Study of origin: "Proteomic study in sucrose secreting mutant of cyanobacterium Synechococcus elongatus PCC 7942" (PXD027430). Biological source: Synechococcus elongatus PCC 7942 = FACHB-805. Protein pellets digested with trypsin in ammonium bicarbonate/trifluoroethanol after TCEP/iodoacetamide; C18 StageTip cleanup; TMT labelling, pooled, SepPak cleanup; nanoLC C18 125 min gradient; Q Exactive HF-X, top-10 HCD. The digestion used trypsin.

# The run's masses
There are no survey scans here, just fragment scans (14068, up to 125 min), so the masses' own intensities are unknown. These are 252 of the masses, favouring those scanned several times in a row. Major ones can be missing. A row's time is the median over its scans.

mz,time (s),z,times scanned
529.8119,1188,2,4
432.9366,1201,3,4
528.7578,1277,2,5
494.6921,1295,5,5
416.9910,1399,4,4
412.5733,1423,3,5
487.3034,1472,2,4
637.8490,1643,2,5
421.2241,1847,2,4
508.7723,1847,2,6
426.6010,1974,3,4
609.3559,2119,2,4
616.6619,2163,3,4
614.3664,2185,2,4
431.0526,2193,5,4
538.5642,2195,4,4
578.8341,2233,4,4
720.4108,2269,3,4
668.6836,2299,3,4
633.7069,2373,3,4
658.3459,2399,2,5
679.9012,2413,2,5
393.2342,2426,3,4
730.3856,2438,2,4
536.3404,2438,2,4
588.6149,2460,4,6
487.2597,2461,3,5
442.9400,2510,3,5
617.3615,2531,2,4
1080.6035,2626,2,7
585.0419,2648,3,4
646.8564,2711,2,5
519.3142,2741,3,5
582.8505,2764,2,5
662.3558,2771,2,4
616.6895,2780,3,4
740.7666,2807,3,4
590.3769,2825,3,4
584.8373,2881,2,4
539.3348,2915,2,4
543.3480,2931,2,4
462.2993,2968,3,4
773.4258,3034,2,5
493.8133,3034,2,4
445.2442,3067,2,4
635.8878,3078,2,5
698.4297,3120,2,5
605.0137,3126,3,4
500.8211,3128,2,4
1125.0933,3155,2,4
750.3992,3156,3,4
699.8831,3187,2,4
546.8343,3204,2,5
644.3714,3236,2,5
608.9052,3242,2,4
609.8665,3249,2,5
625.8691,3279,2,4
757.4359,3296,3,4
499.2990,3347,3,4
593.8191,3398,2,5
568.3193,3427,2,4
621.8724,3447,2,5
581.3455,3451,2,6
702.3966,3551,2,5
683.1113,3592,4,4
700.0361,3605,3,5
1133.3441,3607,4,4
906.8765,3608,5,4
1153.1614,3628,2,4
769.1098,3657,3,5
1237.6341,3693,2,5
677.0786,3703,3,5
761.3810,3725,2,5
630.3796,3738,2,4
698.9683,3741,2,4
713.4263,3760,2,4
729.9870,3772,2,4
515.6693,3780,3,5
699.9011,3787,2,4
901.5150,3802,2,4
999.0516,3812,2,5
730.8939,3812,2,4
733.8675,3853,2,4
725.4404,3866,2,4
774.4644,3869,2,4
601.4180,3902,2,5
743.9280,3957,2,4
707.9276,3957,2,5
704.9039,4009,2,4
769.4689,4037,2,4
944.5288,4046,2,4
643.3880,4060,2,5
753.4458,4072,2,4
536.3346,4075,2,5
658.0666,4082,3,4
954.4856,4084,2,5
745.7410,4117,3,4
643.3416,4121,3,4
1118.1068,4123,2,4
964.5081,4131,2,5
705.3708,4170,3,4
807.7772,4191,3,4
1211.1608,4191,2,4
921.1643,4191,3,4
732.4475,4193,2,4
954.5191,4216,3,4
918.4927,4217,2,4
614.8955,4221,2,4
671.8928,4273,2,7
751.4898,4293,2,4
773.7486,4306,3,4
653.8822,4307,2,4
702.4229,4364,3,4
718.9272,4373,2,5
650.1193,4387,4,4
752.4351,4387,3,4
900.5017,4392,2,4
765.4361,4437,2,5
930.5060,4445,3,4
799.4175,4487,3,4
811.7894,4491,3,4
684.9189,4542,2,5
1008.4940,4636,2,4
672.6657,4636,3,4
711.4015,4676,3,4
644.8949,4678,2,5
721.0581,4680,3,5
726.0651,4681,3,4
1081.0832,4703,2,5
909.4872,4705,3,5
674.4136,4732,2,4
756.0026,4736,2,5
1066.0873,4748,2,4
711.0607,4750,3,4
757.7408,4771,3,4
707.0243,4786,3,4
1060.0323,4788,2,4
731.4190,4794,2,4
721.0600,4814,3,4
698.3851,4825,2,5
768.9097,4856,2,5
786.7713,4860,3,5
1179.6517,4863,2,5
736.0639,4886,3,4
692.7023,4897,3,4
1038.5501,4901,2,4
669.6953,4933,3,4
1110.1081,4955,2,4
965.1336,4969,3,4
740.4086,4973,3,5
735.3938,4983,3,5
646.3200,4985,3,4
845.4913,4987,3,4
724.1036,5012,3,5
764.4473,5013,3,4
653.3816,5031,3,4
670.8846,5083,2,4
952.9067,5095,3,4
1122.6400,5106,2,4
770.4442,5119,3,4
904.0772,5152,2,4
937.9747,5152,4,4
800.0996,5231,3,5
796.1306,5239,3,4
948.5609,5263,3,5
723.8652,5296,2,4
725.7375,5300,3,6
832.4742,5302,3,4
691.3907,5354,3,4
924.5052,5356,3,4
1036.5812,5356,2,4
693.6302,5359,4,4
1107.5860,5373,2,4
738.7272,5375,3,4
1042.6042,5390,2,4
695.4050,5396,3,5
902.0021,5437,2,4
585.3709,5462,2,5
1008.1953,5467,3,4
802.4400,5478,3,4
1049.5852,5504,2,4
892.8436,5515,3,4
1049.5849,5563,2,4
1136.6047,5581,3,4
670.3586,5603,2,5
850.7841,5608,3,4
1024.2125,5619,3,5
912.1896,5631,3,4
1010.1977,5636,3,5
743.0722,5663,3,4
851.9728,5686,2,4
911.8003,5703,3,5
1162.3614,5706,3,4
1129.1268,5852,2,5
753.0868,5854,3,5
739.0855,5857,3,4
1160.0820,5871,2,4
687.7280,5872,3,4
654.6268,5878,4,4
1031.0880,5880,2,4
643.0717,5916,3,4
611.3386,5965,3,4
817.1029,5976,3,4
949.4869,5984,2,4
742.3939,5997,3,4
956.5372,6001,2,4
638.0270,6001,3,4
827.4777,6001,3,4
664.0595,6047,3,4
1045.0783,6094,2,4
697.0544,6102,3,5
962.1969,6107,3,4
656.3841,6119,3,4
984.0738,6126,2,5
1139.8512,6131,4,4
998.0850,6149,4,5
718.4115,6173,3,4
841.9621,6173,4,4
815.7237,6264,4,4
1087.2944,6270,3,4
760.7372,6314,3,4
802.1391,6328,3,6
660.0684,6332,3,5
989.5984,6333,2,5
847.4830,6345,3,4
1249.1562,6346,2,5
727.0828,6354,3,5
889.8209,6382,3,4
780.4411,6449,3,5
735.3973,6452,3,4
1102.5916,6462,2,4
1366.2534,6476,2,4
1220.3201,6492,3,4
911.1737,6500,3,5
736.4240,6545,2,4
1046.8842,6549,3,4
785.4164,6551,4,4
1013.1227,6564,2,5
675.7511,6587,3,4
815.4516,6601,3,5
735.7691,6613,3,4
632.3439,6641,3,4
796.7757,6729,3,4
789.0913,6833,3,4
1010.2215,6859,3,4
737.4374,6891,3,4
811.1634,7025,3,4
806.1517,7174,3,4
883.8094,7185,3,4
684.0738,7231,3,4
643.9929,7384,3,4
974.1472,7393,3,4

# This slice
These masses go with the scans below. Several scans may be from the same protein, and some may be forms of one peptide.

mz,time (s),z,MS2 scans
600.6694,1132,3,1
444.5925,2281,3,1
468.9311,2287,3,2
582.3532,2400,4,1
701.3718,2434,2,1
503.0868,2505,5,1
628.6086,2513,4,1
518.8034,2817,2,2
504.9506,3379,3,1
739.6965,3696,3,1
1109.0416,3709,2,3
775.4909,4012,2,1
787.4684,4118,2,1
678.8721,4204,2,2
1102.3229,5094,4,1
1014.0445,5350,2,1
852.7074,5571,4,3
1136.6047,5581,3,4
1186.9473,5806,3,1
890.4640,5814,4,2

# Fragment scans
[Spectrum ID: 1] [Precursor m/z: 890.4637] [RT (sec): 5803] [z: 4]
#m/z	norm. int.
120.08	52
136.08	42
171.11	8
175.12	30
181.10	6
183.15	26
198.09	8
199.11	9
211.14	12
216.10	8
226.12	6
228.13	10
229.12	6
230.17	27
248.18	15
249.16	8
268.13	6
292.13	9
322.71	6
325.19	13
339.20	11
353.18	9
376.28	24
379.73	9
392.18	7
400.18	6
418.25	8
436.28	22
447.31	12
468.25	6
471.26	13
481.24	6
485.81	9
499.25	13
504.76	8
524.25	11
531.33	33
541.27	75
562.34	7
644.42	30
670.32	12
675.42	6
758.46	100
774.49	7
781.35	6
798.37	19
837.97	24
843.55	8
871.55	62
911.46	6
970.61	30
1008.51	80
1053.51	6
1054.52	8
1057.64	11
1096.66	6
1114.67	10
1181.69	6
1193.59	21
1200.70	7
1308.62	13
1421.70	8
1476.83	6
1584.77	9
Candidates:
  [+229.1629]-STLLNLVSGFSQPTSGGVYLDGQPIQEPGPDR (prob. 99%)
Labelled peaks:
175.12 → y1
541.27 → y5
670.32 → y6
798.37 → y7
911.46 → y8
1008.51 → y9
504.76 → y9++
1193.59 → y11
1308.62 → y12
1421.70 → y13
1584.77 → y14
418.25 → b2
531.33 → b3
644.42 → b4
758.46 → b5
871.55 → b6
970.61 → b7
1057.64 → b8
1114.67 → b9
1476.83 → b12
524.25 → y5-NH3
781.35 → y7-NH3
1096.66 → b9-H2O
843.55 → a6
171.11 → PT-CO internal
181.10 → PT-H2O internal
183.15 → PI-CO internal
198.09 → SQ-H2O internal
199.11 → PT internal
211.14 → PI internal
216.10 → SQ internal
226.12 → QP internal
228.13 → LN internal
229.12 → LD internal
292.13 → SGF internal
339.20 → QPI internal
392.18 → YLD internal
400.18 → PTSGG internal
468.25 → PIQE internal
499.25 → PTSGGV internal
120.08 → F immonium
136.08 → Y immonium
230.17 → cleaved tag

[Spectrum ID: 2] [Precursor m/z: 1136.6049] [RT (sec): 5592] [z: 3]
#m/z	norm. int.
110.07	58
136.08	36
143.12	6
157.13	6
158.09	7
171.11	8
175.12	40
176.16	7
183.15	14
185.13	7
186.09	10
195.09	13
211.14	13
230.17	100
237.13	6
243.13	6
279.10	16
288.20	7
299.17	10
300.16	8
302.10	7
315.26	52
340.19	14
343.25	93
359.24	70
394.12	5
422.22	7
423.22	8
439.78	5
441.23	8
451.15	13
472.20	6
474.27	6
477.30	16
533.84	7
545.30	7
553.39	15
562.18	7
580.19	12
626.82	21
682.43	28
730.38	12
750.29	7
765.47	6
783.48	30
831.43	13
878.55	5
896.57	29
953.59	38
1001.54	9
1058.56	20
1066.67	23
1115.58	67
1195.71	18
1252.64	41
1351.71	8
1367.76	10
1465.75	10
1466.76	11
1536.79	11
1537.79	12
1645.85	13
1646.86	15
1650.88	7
Candidates:
  [+229.1629]-LPLETLGLEGDYDILANVHGGGLTGQADAIR (prob. 99%)
Labelled peaks:
175.12 → y1
288.20 → y2
359.24 → y3
474.27 → y4
545.30 → y5
730.38 → y7
831.43 → y8
1001.54 → y10
1058.56 → y11
1115.58 → y12
1252.64 → y13
626.82 → y13++
1351.71 → y14
1465.75 → y15
1536.79 → y16
343.25 → b1
553.39 → b3
682.43 → b4
783.48 → b5
896.57 → b6
953.59 → b7
1066.67 → b8
1195.71 → b9
1367.76 → b11
1645.85 → b13
158.09 → y1-NH3
765.47 → b5-H2O
878.55 → b6-H2O
315.26 → a1
143.12 → LG-CO internal
157.13 → LA-CO internal
171.11 → LG internal
183.15 → PL-CO internal
185.13 → LA internal
186.09 → AN internal
195.09 → HG internal
211.14 → PL internal
237.13 → VH internal
243.13 → LE internal
279.10 → DY internal
299.17 → LAN internal
300.16 → GLE internal
302.10 → EGD internal
340.19 → PLE internal
394.12 → DYD internal
422.22 → ANVH internal
441.23 → PLET internal
451.15 → GDYD internal
110.07 → H immonium
136.08 → Y immonium
230.17 → cleaved tag
1466.76 → y15 isotope
1537.79 → y16 isotope
1646.86 → b13 isotope

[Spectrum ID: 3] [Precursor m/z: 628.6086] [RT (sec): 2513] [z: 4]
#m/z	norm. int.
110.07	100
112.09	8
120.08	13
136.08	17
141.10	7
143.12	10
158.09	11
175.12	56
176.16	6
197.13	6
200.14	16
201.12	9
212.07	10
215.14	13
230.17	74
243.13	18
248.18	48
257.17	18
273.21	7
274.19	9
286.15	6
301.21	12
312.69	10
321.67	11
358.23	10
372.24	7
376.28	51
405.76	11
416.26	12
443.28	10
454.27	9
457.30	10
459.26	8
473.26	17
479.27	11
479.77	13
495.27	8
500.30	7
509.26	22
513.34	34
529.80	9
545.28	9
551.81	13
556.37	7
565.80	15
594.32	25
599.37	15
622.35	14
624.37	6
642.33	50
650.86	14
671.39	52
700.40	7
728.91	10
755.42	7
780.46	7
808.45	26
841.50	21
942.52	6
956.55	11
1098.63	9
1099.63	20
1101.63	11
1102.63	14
Candidates:
  [+229.1629]-QVVDHHLELVGLTEAQHK[+229.1629] (prob. 99%)
Labelled peaks:
376.28 → y1
513.34 → y2
257.17 → y2++
942.52 → y6
358.23 → b1
457.30 → b2
556.37 → b3
671.39 → b4
808.45 → b5
473.26 → b6++
529.80 → b7++
594.32 → b8++
650.86 → b9++
700.40 → b10++
728.91 → b11++
624.37 → y3-NH3
312.69 → y3-NH3++
780.46 → a5
110.07 → H immonium
230.17 → cleaved tag
Likely co-fragmented peptide: [+229.1629]-AAAGVLEIQR/2 at m/z 628.88, with y1 175.12, b2 372.24, y3 416.26, b3 443.28, b4 500.30, b5 599.37, b7 841.50, y9 956.55

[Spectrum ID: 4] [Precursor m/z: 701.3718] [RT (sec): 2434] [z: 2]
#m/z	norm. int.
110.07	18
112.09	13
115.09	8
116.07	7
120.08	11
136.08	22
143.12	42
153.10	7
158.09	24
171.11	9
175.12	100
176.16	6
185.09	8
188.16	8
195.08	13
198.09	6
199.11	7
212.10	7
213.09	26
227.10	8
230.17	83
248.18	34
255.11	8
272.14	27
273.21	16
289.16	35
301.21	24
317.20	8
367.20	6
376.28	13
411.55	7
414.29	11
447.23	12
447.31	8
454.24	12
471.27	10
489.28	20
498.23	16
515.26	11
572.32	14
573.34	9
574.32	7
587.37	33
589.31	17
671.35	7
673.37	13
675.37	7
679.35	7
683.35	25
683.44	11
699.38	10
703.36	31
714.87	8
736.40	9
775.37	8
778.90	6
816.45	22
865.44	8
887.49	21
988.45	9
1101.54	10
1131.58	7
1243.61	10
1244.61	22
Candidates:
  [+229.1629]-ALC[+57.0215]ELAPENR (prob. 99%)
Labelled peaks:
175.12 → y1
289.16 → y2
515.26 → y4
699.38 → y6
988.45 → y8
1101.54 → y9
301.21 → b1
414.29 → b2
574.32 → b3
703.36 → b4
816.45 → b5
887.49 → b6
158.09 → y1-NH3
272.14 → y2-NH3
498.23 → y4-NH3
273.21 → a1
675.37 → a4
112.09 → R-NH3 immonium
230.17 → cleaved tag

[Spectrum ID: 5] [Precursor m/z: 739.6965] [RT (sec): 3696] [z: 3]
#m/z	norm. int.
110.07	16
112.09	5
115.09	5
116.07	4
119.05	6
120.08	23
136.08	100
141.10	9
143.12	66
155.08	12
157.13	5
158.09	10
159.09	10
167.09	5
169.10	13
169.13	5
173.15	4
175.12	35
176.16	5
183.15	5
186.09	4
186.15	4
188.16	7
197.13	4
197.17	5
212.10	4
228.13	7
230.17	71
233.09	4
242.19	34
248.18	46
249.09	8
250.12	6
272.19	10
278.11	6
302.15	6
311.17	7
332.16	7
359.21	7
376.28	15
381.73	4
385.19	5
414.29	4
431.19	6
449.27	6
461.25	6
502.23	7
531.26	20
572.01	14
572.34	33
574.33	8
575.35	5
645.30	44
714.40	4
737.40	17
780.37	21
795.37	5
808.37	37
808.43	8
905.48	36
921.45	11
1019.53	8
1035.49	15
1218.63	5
Candidates:
  [+229.1629]-EGDNYLNYNPAYLNATR (prob. 99%)
Labelled peaks:
175.12 → y1
461.25 → y4
574.33 → y5
737.40 → y6
808.43 → y7
905.48 → y8
1019.53 → y9
359.21 → b1
531.26 → b3
645.30 → b4
808.37 → b5
921.45 → b6
1035.49 → b7
158.09 → y1-NH3
780.37 → a5
332.16 → PAY internal
112.09 → R-NH3 immonium
136.08 → Y immonium
230.17 → cleaved tag

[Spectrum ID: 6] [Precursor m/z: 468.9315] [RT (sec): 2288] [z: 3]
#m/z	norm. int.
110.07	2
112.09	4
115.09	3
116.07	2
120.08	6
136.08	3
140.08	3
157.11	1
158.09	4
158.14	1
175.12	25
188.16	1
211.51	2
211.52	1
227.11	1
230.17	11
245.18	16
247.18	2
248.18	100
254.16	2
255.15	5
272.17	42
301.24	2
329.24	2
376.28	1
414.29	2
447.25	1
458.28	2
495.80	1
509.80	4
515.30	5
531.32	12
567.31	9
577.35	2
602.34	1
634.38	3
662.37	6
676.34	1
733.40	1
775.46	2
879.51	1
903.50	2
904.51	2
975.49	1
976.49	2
Candidates:
  [+229.1629]-VEGFLSRDPR (prob. 99%)
Labelled peaks:
175.12 → y1
272.17 → y2
329.24 → b1
458.28 → b2
515.30 → b3
662.37 → b4
775.46 → b5
509.80 → b7++
567.31 → b8++
157.11 → y1-H2O
158.09 → y1-NH3
254.16 → y2-H2O
255.15 → y2-NH3
301.24 → a1
634.38 → a4
112.09 → R-NH3 immonium
120.08 → F immonium
230.17 → cleaved tag

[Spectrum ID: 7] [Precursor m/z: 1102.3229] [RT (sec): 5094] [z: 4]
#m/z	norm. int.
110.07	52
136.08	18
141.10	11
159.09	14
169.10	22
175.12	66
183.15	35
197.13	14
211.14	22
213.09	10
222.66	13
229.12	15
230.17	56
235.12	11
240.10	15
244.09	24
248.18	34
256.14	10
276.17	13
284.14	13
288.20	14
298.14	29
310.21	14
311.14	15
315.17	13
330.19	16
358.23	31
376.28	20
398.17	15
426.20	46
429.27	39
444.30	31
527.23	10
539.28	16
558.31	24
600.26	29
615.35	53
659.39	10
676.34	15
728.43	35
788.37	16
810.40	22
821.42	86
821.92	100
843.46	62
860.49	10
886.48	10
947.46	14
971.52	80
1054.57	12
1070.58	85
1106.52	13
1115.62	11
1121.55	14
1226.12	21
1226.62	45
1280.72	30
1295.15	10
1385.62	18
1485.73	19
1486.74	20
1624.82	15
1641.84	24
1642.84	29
Candidates:
  [+229.1629]-QAWLDQVPIPAEQIHPLPTQSADPWQDAAIAETDLRR (prob. 90%)
Labelled peaks:
175.12 → y1
444.30 → y3
222.66 → y3++
1115.62 → y10
558.31 → y10++
1641.84 → y14
821.42 → y14++
1226.12 → y22++
358.23 → b1
429.27 → b2
615.35 → b3
728.43 → b4
843.46 → b5
971.52 → b6
1070.58 → b7
1280.72 → b9
1624.82 → y14-NH3
141.10 → PA-CO internal
169.10 → PA internal
183.15 → PI-CO internal
197.13 → VP internal
211.14 → PI internal
213.09 → DP internal
229.12 → LD internal
235.12 → HP internal
244.09 → DQ internal
256.14 → PW-CO internal
284.14 → PW internal
298.14 → PAE internal
310.21 → VPI internal
426.20 → PAEQ internal
527.23 → DPWQ internal
539.28 → PAEQI internal
600.26 → PTQSAD internal
676.34 → PAEQIH internal
110.07 → H immonium
159.09 → W immonium
230.17 → cleaved tag
821.92 → y14++ isotope
1226.62 → y22++ isotope
1642.84 → y14 isotope

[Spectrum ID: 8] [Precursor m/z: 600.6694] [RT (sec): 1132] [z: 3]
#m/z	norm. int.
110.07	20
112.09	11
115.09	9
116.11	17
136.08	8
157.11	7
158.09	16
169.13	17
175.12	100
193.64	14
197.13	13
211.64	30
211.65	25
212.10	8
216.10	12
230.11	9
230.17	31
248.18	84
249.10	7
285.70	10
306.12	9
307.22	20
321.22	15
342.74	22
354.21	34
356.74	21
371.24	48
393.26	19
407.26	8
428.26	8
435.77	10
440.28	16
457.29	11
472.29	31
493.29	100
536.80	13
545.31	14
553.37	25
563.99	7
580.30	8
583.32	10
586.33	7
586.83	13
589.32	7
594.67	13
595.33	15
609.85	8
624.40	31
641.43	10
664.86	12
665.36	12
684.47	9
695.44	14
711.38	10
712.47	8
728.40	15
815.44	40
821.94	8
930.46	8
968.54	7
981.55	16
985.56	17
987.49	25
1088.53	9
Candidates:
  [+229.1629]-RALAATGDSQQTPVR (prob. 99%)
Labelled peaks:
175.12 → y1
371.24 → y3
472.29 → y4
728.40 → y6
815.44 → y7
930.46 → y8
987.49 → y9
1088.53 → y10
193.64 → b1++
285.70 → b3++
641.43 → b4
321.22 → b4++
712.47 → b5
356.74 → b5++
407.26 → b6++
435.77 → b7++
985.56 → b8
493.29 → b8++
536.80 → b9++
664.86 → b11++
157.11 → y1-H2O
158.09 → y1-NH3
354.21 → y3-NH3
583.32 → y5-NH3
711.38 → y6-NH3
440.28 → b2-NH3
553.37 → b3-NH3
624.40 → b4-NH3
695.44 → b5-NH3
968.54 → b8-NH3
684.47 → a5
594.67 → precursor-H2O+++
169.13 → PV-CO internal
197.13 → PV internal
212.10 → QT-H2O internal
216.10 → SQ internal
230.11 → QT internal
112.09 → R-NH3 immonium
230.17 → cleaved tag
665.36 → b11++ isotope

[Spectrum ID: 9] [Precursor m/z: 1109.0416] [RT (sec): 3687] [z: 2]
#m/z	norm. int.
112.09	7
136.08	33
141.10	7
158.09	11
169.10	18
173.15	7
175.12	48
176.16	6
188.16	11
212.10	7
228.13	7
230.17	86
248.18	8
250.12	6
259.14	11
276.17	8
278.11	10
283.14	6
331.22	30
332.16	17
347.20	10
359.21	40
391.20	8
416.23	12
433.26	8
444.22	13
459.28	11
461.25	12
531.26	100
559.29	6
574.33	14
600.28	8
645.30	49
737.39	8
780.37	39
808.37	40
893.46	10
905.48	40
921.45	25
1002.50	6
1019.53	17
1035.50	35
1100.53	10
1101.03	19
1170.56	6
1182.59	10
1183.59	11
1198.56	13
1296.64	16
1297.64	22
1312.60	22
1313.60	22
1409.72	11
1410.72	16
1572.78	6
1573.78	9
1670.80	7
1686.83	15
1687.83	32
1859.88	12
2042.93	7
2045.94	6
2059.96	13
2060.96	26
Same neutral mass as scan 5, in a different charge state and at about the same time. Shared peaks include scan 5's b6, b7, y1, y4, y5, y6, y8 and y9.
Candidates:
  [+229.1629]-EGDNYLNYNPAYLNATR (prob. 99%)
Labelled peaks:
175.12 → y1
276.17 → y2
347.20 → y3
461.25 → y4
574.33 → y5
737.39 → y6
905.48 → y8
1019.53 → y9
1182.59 → y10
1296.64 → y11
1409.72 → y12
1572.78 → y13
1686.83 → y14
359.21 → b1
416.23 → b2
531.26 → b3
645.30 → b4
808.37 → b5
921.45 → b6
1035.50 → b7
1198.56 → b8
1312.60 → b9
158.09 → y1-NH3
259.14 → y2-NH3
444.22 → y4-NH3
1002.50 → y9-NH3
331.22 → a1
780.37 → a5
893.46 → a6
1170.56 → a8
1100.53 → precursor-NH3++
141.10 → PA-CO internal
169.10 → PA internal
212.10 → NP internal
228.13 → LN internal
250.12 → NY-CO internal
278.11 → NY internal
283.14 → NPA internal
332.16 → PAY internal
391.20 → NYL internal
559.29 → PAYLN internal
112.09 → R-NH3 immonium
136.08 → Y immonium
230.17 → cleaved tag
1101.03 → precursor-NH3++ isotope
1183.59 → y10 isotope
1297.64 → y11 isotope
1313.60 → b9 isotope
1410.72 → y12 isotope
1573.78 → y13 isotope

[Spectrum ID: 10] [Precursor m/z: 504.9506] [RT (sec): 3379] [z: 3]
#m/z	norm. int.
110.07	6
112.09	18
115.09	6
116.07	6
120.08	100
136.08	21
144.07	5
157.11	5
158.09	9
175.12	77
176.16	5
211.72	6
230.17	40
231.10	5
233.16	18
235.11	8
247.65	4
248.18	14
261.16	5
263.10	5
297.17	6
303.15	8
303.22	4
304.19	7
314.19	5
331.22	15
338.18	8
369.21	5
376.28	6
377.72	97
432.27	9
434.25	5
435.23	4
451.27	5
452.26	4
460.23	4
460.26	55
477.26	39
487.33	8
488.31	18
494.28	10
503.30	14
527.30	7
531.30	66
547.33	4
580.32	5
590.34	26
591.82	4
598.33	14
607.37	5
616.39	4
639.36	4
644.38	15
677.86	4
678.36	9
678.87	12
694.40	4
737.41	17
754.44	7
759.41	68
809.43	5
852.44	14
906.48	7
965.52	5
Candidates:
  [+229.1629]-TEALDFLYRR (prob. 99%)
Labelled peaks:
175.12 → y1
494.28 → y3
247.65 → y3++
607.37 → y4
304.19 → y4++
754.44 → y5
377.72 → y5++
435.23 → y6++
527.30 → y8++
591.82 → y9++
331.22 → b1
460.26 → b2
531.30 → b3
644.38 → b4
759.41 → b5
906.48 → b6
157.11 → y1-H2O
158.09 → y1-NH3
314.19 → y2-NH3
477.26 → y3-NH3
590.34 → y4-NH3
737.41 → y5-NH3
369.21 → y5-NH3++
852.44 → y6-NH3
965.52 → y7-NH3
303.22 → a1
432.27 → a2
503.30 → a3
616.39 → a4
233.16 → FL-CO internal
235.11 → DF-CO internal
261.16 → FL internal
263.10 → DF internal
580.32 → FLYR internal
112.09 → R-NH3 immonium
120.08 → F immonium
136.08 → Y immonium
230.17 → cleaved tag

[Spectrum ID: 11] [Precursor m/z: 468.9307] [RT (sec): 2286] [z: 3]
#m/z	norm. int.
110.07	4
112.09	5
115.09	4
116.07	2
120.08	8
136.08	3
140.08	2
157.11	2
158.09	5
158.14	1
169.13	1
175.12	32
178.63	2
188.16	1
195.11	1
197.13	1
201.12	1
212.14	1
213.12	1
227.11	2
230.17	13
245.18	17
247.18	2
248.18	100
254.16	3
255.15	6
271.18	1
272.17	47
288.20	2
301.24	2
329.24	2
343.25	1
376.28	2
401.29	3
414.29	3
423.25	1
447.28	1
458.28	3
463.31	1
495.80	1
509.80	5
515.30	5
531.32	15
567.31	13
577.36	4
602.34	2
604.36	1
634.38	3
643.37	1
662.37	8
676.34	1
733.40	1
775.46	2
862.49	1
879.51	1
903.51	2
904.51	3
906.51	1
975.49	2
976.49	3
The same precursor as scan 6 and at about the same time. The peaks in common include that scan's b2, b3, b4, b5, b7++, b8++, y1 and y2.
Candidates:
  [+229.1629]-VEGFLSRDPR (prob. 99%)
Labelled peaks:
175.12 → y1
272.17 → y2
329.24 → b1
458.28 → b2
515.30 → b3
662.37 → b4
775.46 → b5
862.49 → b6
509.80 → b7++
567.31 → b8++
157.11 → y1-H2O
158.09 → y1-NH3
254.16 → y2-H2O
255.15 → y2-NH3
301.24 → a1
634.38 → a4
112.09 → R-NH3 immonium
120.08 → F immonium
230.17 → cleaved tag

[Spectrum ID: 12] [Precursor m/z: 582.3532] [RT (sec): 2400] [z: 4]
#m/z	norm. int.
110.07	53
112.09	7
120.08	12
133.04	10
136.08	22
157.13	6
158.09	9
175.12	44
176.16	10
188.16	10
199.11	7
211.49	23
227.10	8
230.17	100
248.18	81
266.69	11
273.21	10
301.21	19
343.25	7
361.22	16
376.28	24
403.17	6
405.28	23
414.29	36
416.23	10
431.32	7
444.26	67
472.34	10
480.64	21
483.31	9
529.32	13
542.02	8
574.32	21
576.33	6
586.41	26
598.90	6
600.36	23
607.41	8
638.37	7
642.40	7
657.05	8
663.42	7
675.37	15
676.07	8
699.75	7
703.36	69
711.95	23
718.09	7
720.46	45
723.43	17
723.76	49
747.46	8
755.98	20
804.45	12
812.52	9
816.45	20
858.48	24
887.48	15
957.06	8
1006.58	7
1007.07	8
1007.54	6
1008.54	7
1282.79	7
Relative to scan 4, this peptide measures about 924.65 Da heavier. Shared peaks include scan 4's b1, b2, b3, b4, b5 and b6.
Candidates:
  [+229.1629]-ALC[+57.0215]ELAPENRK[+229.1629]PLK[+229.1629] (prob. 99%)
Labelled peaks:
376.28 → y1
586.41 → y3
472.34 → y4++
607.41 → y6++
405.28 → y6+++
720.46 → y8++
480.64 → y8+++
755.98 → y9++
812.52 → y10++
542.02 → y10+++
957.06 → y12++
638.37 → y12+++
676.07 → y13+++
301.21 → b1
414.29 → b2
574.32 → b3
703.36 → b4
816.45 → b5
887.48 → b6
598.90 → y6-NH3++
663.42 → y7-NH3++
711.95 → y8-NH3++
747.46 → y9-NH3++
273.21 → a1
675.37 → a4
403.17 → LC[+57.0215]E internal
112.09 → R-NH3 immonium
133.04 → C(cam) immonium
230.17 → cleaved tag

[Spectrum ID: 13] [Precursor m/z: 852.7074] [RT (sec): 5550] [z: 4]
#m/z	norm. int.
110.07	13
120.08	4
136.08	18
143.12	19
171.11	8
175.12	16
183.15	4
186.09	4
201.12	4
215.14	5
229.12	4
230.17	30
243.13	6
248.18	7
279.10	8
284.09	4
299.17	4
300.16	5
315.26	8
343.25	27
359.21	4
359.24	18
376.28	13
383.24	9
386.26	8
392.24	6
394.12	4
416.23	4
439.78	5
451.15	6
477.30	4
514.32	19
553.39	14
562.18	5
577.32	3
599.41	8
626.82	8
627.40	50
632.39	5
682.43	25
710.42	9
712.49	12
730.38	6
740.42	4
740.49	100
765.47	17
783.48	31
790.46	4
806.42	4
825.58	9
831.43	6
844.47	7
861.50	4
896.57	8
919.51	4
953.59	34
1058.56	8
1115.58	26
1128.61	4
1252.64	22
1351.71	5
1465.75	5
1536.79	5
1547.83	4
The same neutral mass as scan 2, in a different charge state. The peaks in common include that scan's y8, y11, y12, y13, y13++, y14, y15 and y16.
Candidates:
  [+229.1629]-LPLETLGLEGDYDILANVHGGGLTGQADAIR (prob. 99%)
Labelled peaks:
175.12 → y1
359.24 → y3
730.38 → y7
831.43 → y8
1058.56 → y11
1115.58 → y12
1252.64 → y13
626.82 → y13++
1351.71 → y14
1465.75 → y15
1536.79 → y16
343.25 → b1
553.39 → b3
682.43 → b4
783.48 → b5
896.57 → b6
953.59 → b7
765.47 → b5-H2O
315.26 → a1
143.12 → LG-CO internal
171.11 → LG internal
186.09 → AN internal
201.12 → DI-CO internal
215.14 → TL internal
229.12 → DI internal
243.13 → LE internal
279.10 → DY internal
299.17 → LAN internal
300.16 → GLE internal
394.12 → DYD internal
451.15 → GDYD internal
110.07 → H immonium
136.08 → Y immonium
230.17 → cleaved tag

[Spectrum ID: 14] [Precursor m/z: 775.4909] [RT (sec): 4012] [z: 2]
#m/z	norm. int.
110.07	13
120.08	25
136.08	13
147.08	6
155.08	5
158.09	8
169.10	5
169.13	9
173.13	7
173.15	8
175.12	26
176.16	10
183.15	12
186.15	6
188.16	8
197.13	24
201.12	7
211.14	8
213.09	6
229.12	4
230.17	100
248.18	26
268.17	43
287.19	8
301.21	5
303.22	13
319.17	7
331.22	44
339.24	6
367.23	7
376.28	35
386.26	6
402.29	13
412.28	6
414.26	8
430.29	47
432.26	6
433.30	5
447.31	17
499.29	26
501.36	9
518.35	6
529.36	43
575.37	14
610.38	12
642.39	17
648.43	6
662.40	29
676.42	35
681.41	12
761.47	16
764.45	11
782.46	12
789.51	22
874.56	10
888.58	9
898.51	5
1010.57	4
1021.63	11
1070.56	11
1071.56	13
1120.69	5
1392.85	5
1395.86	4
Candidates:
  [+229.1629]-TVVFLVSGAAK[+229.1629] (prob. 99%)
Labelled peaks:
376.28 → y1
447.31 → y2
518.35 → y3
575.37 → y4
662.40 → y5
761.47 → y6
874.56 → y7
1021.63 → y8
1120.69 → y9
331.22 → b1
430.29 → b2
529.36 → b3
676.42 → b4
789.51 → b5
888.58 → b6
412.28 → b2-H2O
303.22 → a1
402.29 → a2
501.36 → a3
648.43 → a4
120.08 → F immonium
230.17 → cleaved tag

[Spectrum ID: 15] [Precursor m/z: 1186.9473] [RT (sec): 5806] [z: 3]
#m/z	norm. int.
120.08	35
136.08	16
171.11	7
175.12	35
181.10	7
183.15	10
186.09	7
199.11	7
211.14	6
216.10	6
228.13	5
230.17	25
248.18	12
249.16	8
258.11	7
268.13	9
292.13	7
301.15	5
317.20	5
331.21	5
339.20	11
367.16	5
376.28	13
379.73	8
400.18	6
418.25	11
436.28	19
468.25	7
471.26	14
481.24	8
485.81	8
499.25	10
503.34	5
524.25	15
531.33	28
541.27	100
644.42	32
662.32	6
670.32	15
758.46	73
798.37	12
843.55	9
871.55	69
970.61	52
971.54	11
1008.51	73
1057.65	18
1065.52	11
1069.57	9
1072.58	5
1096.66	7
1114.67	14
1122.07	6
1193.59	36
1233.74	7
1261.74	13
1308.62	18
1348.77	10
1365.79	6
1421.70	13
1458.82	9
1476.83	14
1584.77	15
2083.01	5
Same neutral mass as scan 1, at another charge and at about the same time. Recurring here: scan 1's y5, y6, y7, y9, y11, y12, y13 and y14.
Candidates:
  [+229.1629]-STLLNLVSGFSQPTSGGVYLDGQPIQEPGPDR (prob. 99%)
Labelled peaks:
175.12 → y1
541.27 → y5
670.32 → y6
798.37 → y7
1008.51 → y9
1193.59 → y11
1308.62 → y12
1421.70 → y13
1584.77 → y14
2083.01 → y20
317.20 → b1
418.25 → b2
531.33 → b3
644.42 → b4
758.46 → b5
871.55 → b6
970.61 → b7
1057.65 → b8
1114.67 → b9
1261.74 → b10
1348.77 → b11
1476.83 → b12
524.25 → y5-NH3
1096.66 → b9-H2O
1458.82 → b12-H2O
503.34 → a3
843.55 → a6
1233.74 → a10
171.11 → PT-CO internal
181.10 → PT-H2O internal
183.15 → PI-CO internal
186.09 → GQ internal
199.11 → PT internal
211.14 → PI internal
216.10 → SQ internal
228.13 → LN internal
258.11 → QE internal
292.13 → SGF internal
301.15 → SGGV internal
339.20 → QPI internal
367.16 → PGPD internal
400.18 → PTSGG internal
468.25 → PIQE internal
499.25 → PTSGGV internal
120.08 → F immonium
136.08 → Y immonium
230.17 → cleaved tag

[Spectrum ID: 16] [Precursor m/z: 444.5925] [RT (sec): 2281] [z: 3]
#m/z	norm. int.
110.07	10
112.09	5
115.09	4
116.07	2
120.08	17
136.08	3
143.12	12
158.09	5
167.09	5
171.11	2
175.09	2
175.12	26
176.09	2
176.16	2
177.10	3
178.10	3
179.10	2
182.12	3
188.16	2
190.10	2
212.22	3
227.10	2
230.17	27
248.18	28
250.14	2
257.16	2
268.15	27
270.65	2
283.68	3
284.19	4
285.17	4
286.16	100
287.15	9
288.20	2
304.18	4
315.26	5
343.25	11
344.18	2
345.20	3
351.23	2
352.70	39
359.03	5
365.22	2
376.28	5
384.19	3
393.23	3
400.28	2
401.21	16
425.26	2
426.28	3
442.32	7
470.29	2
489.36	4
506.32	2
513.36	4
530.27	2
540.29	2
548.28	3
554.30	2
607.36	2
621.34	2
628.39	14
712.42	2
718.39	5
Candidates:
  [+229.1629]-LVADFRPER (prob. 99%)
Labelled peaks:
175.12 → y1
401.21 → y3
352.70 → y5++
343.25 → b1
442.32 → b2
513.36 → b3
628.39 → b4
158.09 → y1-NH3
384.19 → y3-NH3
540.29 → y4-NH3
270.65 → y4-NH3++
344.18 → y5-NH3++
315.26 → a1
530.27 → FRPE internal
112.09 → R-NH3 immonium
120.08 → F immonium
230.17 → cleaved tag

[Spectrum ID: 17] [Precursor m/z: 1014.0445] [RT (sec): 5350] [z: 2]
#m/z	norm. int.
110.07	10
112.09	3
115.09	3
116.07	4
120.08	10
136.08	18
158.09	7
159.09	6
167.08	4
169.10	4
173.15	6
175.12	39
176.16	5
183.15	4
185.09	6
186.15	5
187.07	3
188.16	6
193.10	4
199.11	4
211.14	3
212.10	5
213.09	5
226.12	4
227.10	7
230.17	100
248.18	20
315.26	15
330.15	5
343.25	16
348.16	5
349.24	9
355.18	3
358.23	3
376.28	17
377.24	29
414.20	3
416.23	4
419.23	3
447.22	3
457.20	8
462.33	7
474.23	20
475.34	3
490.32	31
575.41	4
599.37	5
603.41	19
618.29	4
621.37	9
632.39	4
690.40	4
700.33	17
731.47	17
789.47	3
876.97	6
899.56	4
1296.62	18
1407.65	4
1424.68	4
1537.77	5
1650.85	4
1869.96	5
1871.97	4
Candidates:
  [+229.1629]-FLIQPAWLEPEPSDR (prob. 99%)
Labelled peaks:
175.12 → y1
474.23 → y4
700.33 → y6
1296.62 → y11
1424.68 → y12
1537.77 → y13
1650.85 → y14
377.24 → b1
490.32 → b2
603.41 → b3
731.47 → b4
899.56 → b6
158.09 → y1-NH3
457.20 → y4-NH3
1407.65 → y12-NH3
349.24 → a1
462.33 → a2
575.41 → a3
167.08 → PS-H2O internal
169.10 → PA internal
185.09 → PS internal
199.11 → EP-CO internal
226.12 → QP internal
227.10 → EP internal
355.18 → PAW internal
112.09 → R-NH3 immonium
120.08 → F immonium
159.09 → W immonium
230.17 → cleaved tag

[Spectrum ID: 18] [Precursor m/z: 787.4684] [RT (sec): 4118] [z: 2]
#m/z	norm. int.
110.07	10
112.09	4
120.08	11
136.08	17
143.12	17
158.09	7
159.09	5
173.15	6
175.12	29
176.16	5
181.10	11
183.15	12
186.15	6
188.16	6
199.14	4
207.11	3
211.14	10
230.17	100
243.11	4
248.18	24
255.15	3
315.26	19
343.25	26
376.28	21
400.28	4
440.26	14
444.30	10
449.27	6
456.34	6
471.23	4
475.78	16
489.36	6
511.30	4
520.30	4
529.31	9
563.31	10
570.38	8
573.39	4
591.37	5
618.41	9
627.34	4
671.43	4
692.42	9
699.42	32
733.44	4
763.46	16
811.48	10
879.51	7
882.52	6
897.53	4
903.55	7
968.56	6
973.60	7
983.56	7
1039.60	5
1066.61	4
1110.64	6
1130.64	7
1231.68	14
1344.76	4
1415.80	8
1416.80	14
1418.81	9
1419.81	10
Candidates:
  [+229.1629]-LTFTAPLINQAR (prob. 99%)
Labelled peaks:
175.12 → y1
811.48 → y7
882.52 → y8
983.56 → y9
1130.64 → y10
1231.68 → y11
343.25 → b1
444.30 → b2
591.37 → b3
692.42 → b4
763.46 → b5
973.60 → b7
158.09 → y1-NH3
471.23 → y4-NH3
315.26 → a1
112.09 → R-NH3 immonium
120.08 → F immonium
230.17 → cleaved tag

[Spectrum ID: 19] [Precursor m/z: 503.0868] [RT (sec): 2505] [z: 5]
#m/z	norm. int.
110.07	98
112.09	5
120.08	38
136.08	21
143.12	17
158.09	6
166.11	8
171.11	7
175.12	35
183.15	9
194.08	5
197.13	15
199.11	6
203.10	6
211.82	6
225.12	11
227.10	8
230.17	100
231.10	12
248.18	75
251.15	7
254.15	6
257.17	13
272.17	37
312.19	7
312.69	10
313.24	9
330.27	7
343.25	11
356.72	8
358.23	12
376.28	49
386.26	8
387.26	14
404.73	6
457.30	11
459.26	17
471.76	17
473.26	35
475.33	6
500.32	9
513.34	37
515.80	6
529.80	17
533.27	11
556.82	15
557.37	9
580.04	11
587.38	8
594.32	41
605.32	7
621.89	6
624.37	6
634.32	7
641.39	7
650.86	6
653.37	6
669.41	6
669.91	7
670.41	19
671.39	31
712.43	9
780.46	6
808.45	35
The same neutral mass as scan 3, at another charge and at about the same time. Shared peaks include that scan's b5, b6++, b7++, b8++, b9++, y1, y2 and y2++.
Candidates:
  [+229.1629]-QVVDHHLELVGLTEAQHK[+229.1629] (prob. 99%)
Labelled peaks:
376.28 → y1
513.34 → y2
257.17 → y2++
641.39 → y3
712.43 → y4
356.72 → y4++
471.76 → y6++
556.82 → y8++
358.23 → b1
457.30 → b2
671.39 → b4
808.45 → b5
404.73 → b5++
473.26 → b6++
529.80 → b7++
594.32 → b8++
650.86 → b9++
624.37 → y3-NH3
312.69 → y3-NH3++
780.46 → a5
143.12 → GL-CO internal
171.11 → GL internal
203.10 → TE-CO internal
231.10 → TE internal
251.15 → HL internal
110.07 → H immonium
230.17 → cleaved tag

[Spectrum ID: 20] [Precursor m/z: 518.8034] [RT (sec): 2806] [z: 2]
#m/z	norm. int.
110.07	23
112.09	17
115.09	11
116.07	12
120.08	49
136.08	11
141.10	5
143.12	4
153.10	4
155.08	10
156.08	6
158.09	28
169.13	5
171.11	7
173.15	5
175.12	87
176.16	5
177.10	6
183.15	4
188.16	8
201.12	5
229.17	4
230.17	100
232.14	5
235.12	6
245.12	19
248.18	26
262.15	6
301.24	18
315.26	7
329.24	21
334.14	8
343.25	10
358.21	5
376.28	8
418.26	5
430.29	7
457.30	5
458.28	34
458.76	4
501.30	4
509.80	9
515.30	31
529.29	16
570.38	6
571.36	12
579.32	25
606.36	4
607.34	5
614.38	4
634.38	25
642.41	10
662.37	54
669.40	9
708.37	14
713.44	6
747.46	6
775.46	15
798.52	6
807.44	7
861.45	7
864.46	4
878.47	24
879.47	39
Compared with scan 11, this peptide measures about 368.18 Da lighter. Recurring here: that scan's b1, b2, b3, b4, b5 and y1.
Candidates:
  [+229.1629]-VEGFLSR (prob. 99%)
Labelled peaks:
175.12 → y1
262.15 → y2
579.32 → y5
708.37 → y6
329.24 → b1
458.28 → b2
515.30 → b3
662.37 → b4
775.46 → b5
158.09 → y1-NH3
245.12 → y2-NH3
358.21 → y3-NH3
301.24 → a1
430.29 → a2
634.38 → a4
747.46 → a5
509.80 → precursor-H2O++
201.12 → LS internal
334.14 → EGF internal
112.09 → R-NH3 immonium
120.08 → F immonium
230.17 → cleaved tag

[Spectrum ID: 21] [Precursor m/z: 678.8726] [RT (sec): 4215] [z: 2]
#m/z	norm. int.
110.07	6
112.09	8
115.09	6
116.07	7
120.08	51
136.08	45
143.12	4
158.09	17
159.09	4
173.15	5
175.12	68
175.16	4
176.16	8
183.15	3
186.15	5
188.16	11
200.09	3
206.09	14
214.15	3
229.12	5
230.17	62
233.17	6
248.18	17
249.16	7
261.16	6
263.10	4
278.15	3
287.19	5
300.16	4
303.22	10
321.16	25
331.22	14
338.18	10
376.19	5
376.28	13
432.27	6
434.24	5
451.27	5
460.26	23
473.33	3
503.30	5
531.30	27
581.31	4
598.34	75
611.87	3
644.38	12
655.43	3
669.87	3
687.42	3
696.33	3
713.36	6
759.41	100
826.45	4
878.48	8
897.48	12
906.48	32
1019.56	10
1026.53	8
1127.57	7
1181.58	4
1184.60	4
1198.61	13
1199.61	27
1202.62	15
Relative to scan 10, this peptide measures about 156.10 Da lighter. Shared peaks include that scan's b1, b2, b3, b4, b5, b6 and y1. Moved by the same mass: scan 10's y3 to 338.18 (y2 here), y4 to 451.27 (y3 here), y5 to 598.34 (y4 here).
Candidates:
  [+229.1629]-TEALDFLYR (prob. 99%)
Labelled peaks:
175.12 → y1
338.18 → y2
451.27 → y3
598.34 → y4
713.36 → y5
826.45 → y6
897.48 → y7
1026.53 → y8
331.22 → b1
460.26 → b2
531.30 → b3
644.38 → b4
759.41 → b5
906.48 → b6
1019.56 → b7
158.09 → y1-NH3
321.16 → y2-NH3
434.24 → y3-NH3
581.31 → y4-NH3
696.33 → y5-NH3
303.22 → a1
432.27 → a2
503.30 → a3
878.48 → a6
669.87 → precursor-H2O++
229.12 → LD internal
233.17 → FL-CO internal
261.16 → FL internal
263.10 → DF internal
300.16 → ALD internal
376.19 → LDF internal
112.09 → R-NH3 immonium
120.08 → F immonium
136.08 → Y immonium
230.17 → cleaved tag

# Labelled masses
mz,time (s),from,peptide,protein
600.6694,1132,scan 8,[+229.1629]-RALAATGDSQQTPVR,pgl
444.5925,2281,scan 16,[+229.1629]-LVADFRPER,prmA
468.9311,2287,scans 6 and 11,[+229.1629]-VEGFLSRDPR,rpsI
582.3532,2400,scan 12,[+229.1629]-ALC[+57.0215]ELAPENRK[+229.1629]PLK[+229.1629],rpsI
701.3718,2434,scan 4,[+229.1629]-ALC[+57.0215]ELAPENR,rpsI
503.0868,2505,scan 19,[+229.1629]-QVVDHHLELVGLTEAQHK[+229.1629],nrtD
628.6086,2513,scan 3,[+229.1629]-QVVDHHLELVGLTEAQHK[+229.1629],nrtD
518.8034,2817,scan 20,[+229.1629]-VEGFLSR,rpsI
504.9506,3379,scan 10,[+229.1629]-TEALDFLYRR,nrtD
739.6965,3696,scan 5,[+229.1629]-EGDNYLNYNPAYLNATR,rpsI
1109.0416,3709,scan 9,[+229.1629]-EGDNYLNYNPAYLNATR,rpsI
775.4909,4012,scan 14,[+229.1629]-TVVFLVSGAAK[+229.1629],pgl
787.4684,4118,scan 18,[+229.1629]-LTFTAPLINQAR,pgl
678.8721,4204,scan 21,[+229.1629]-TEALDFLYR,nrtD
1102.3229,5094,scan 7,[+229.1629]-QAWLDQVPIPAEQIHPLPTQSADPWQDAAIAETDLRR,pgl
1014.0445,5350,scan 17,[+229.1629]-FLIQPAWLEPEPSDR,prmA
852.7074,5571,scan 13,[+229.1629]-LPLETLGLEGDYDILANVHGGGLTGQADAIR,rpsI
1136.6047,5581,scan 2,[+229.1629]-LPLETLGLEGDYDILANVHGGGLTGQADAIR,rpsI
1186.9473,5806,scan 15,[+229.1629]-STLLNLVSGFSQPTSGGVYLDGQPIQEPGPDR,nrtD
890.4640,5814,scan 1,[+229.1629]-STLLNLVSGFSQPTSGGVYLDGQPIQEPGPDR,nrtD

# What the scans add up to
- Scans 1, 3, 10, 15, 19 and 21: 4 peptides of Nitrate import ATP-binding protein NrtD (nrtD, P38046). These scans cover residues 60-91, 128-145 and 259-268 of its 274 residues.
- Scans 2, 4, 5, 6, 9, 11, 12, 13 and 20: 6 peptides of Small ribosomal subunit protein uS9 (rpsI, Q31L34). These scans cover residues 38-85 and 91-114 of its 135 residues.
- Scans 7, 8, 14 and 18: 4 peptides of 6-phosphogluconolactonase (pgl, Q31QV8). These scans cover residues 87-123, 176-198 and 204-218 of its 239 residues.
- Scans 16 and 17: 2 peptides of Ribosomal protein L11 methyltransferase (prmA, Q31N39). These scans cover residues 107-121 and 291-299 of its 299 residues.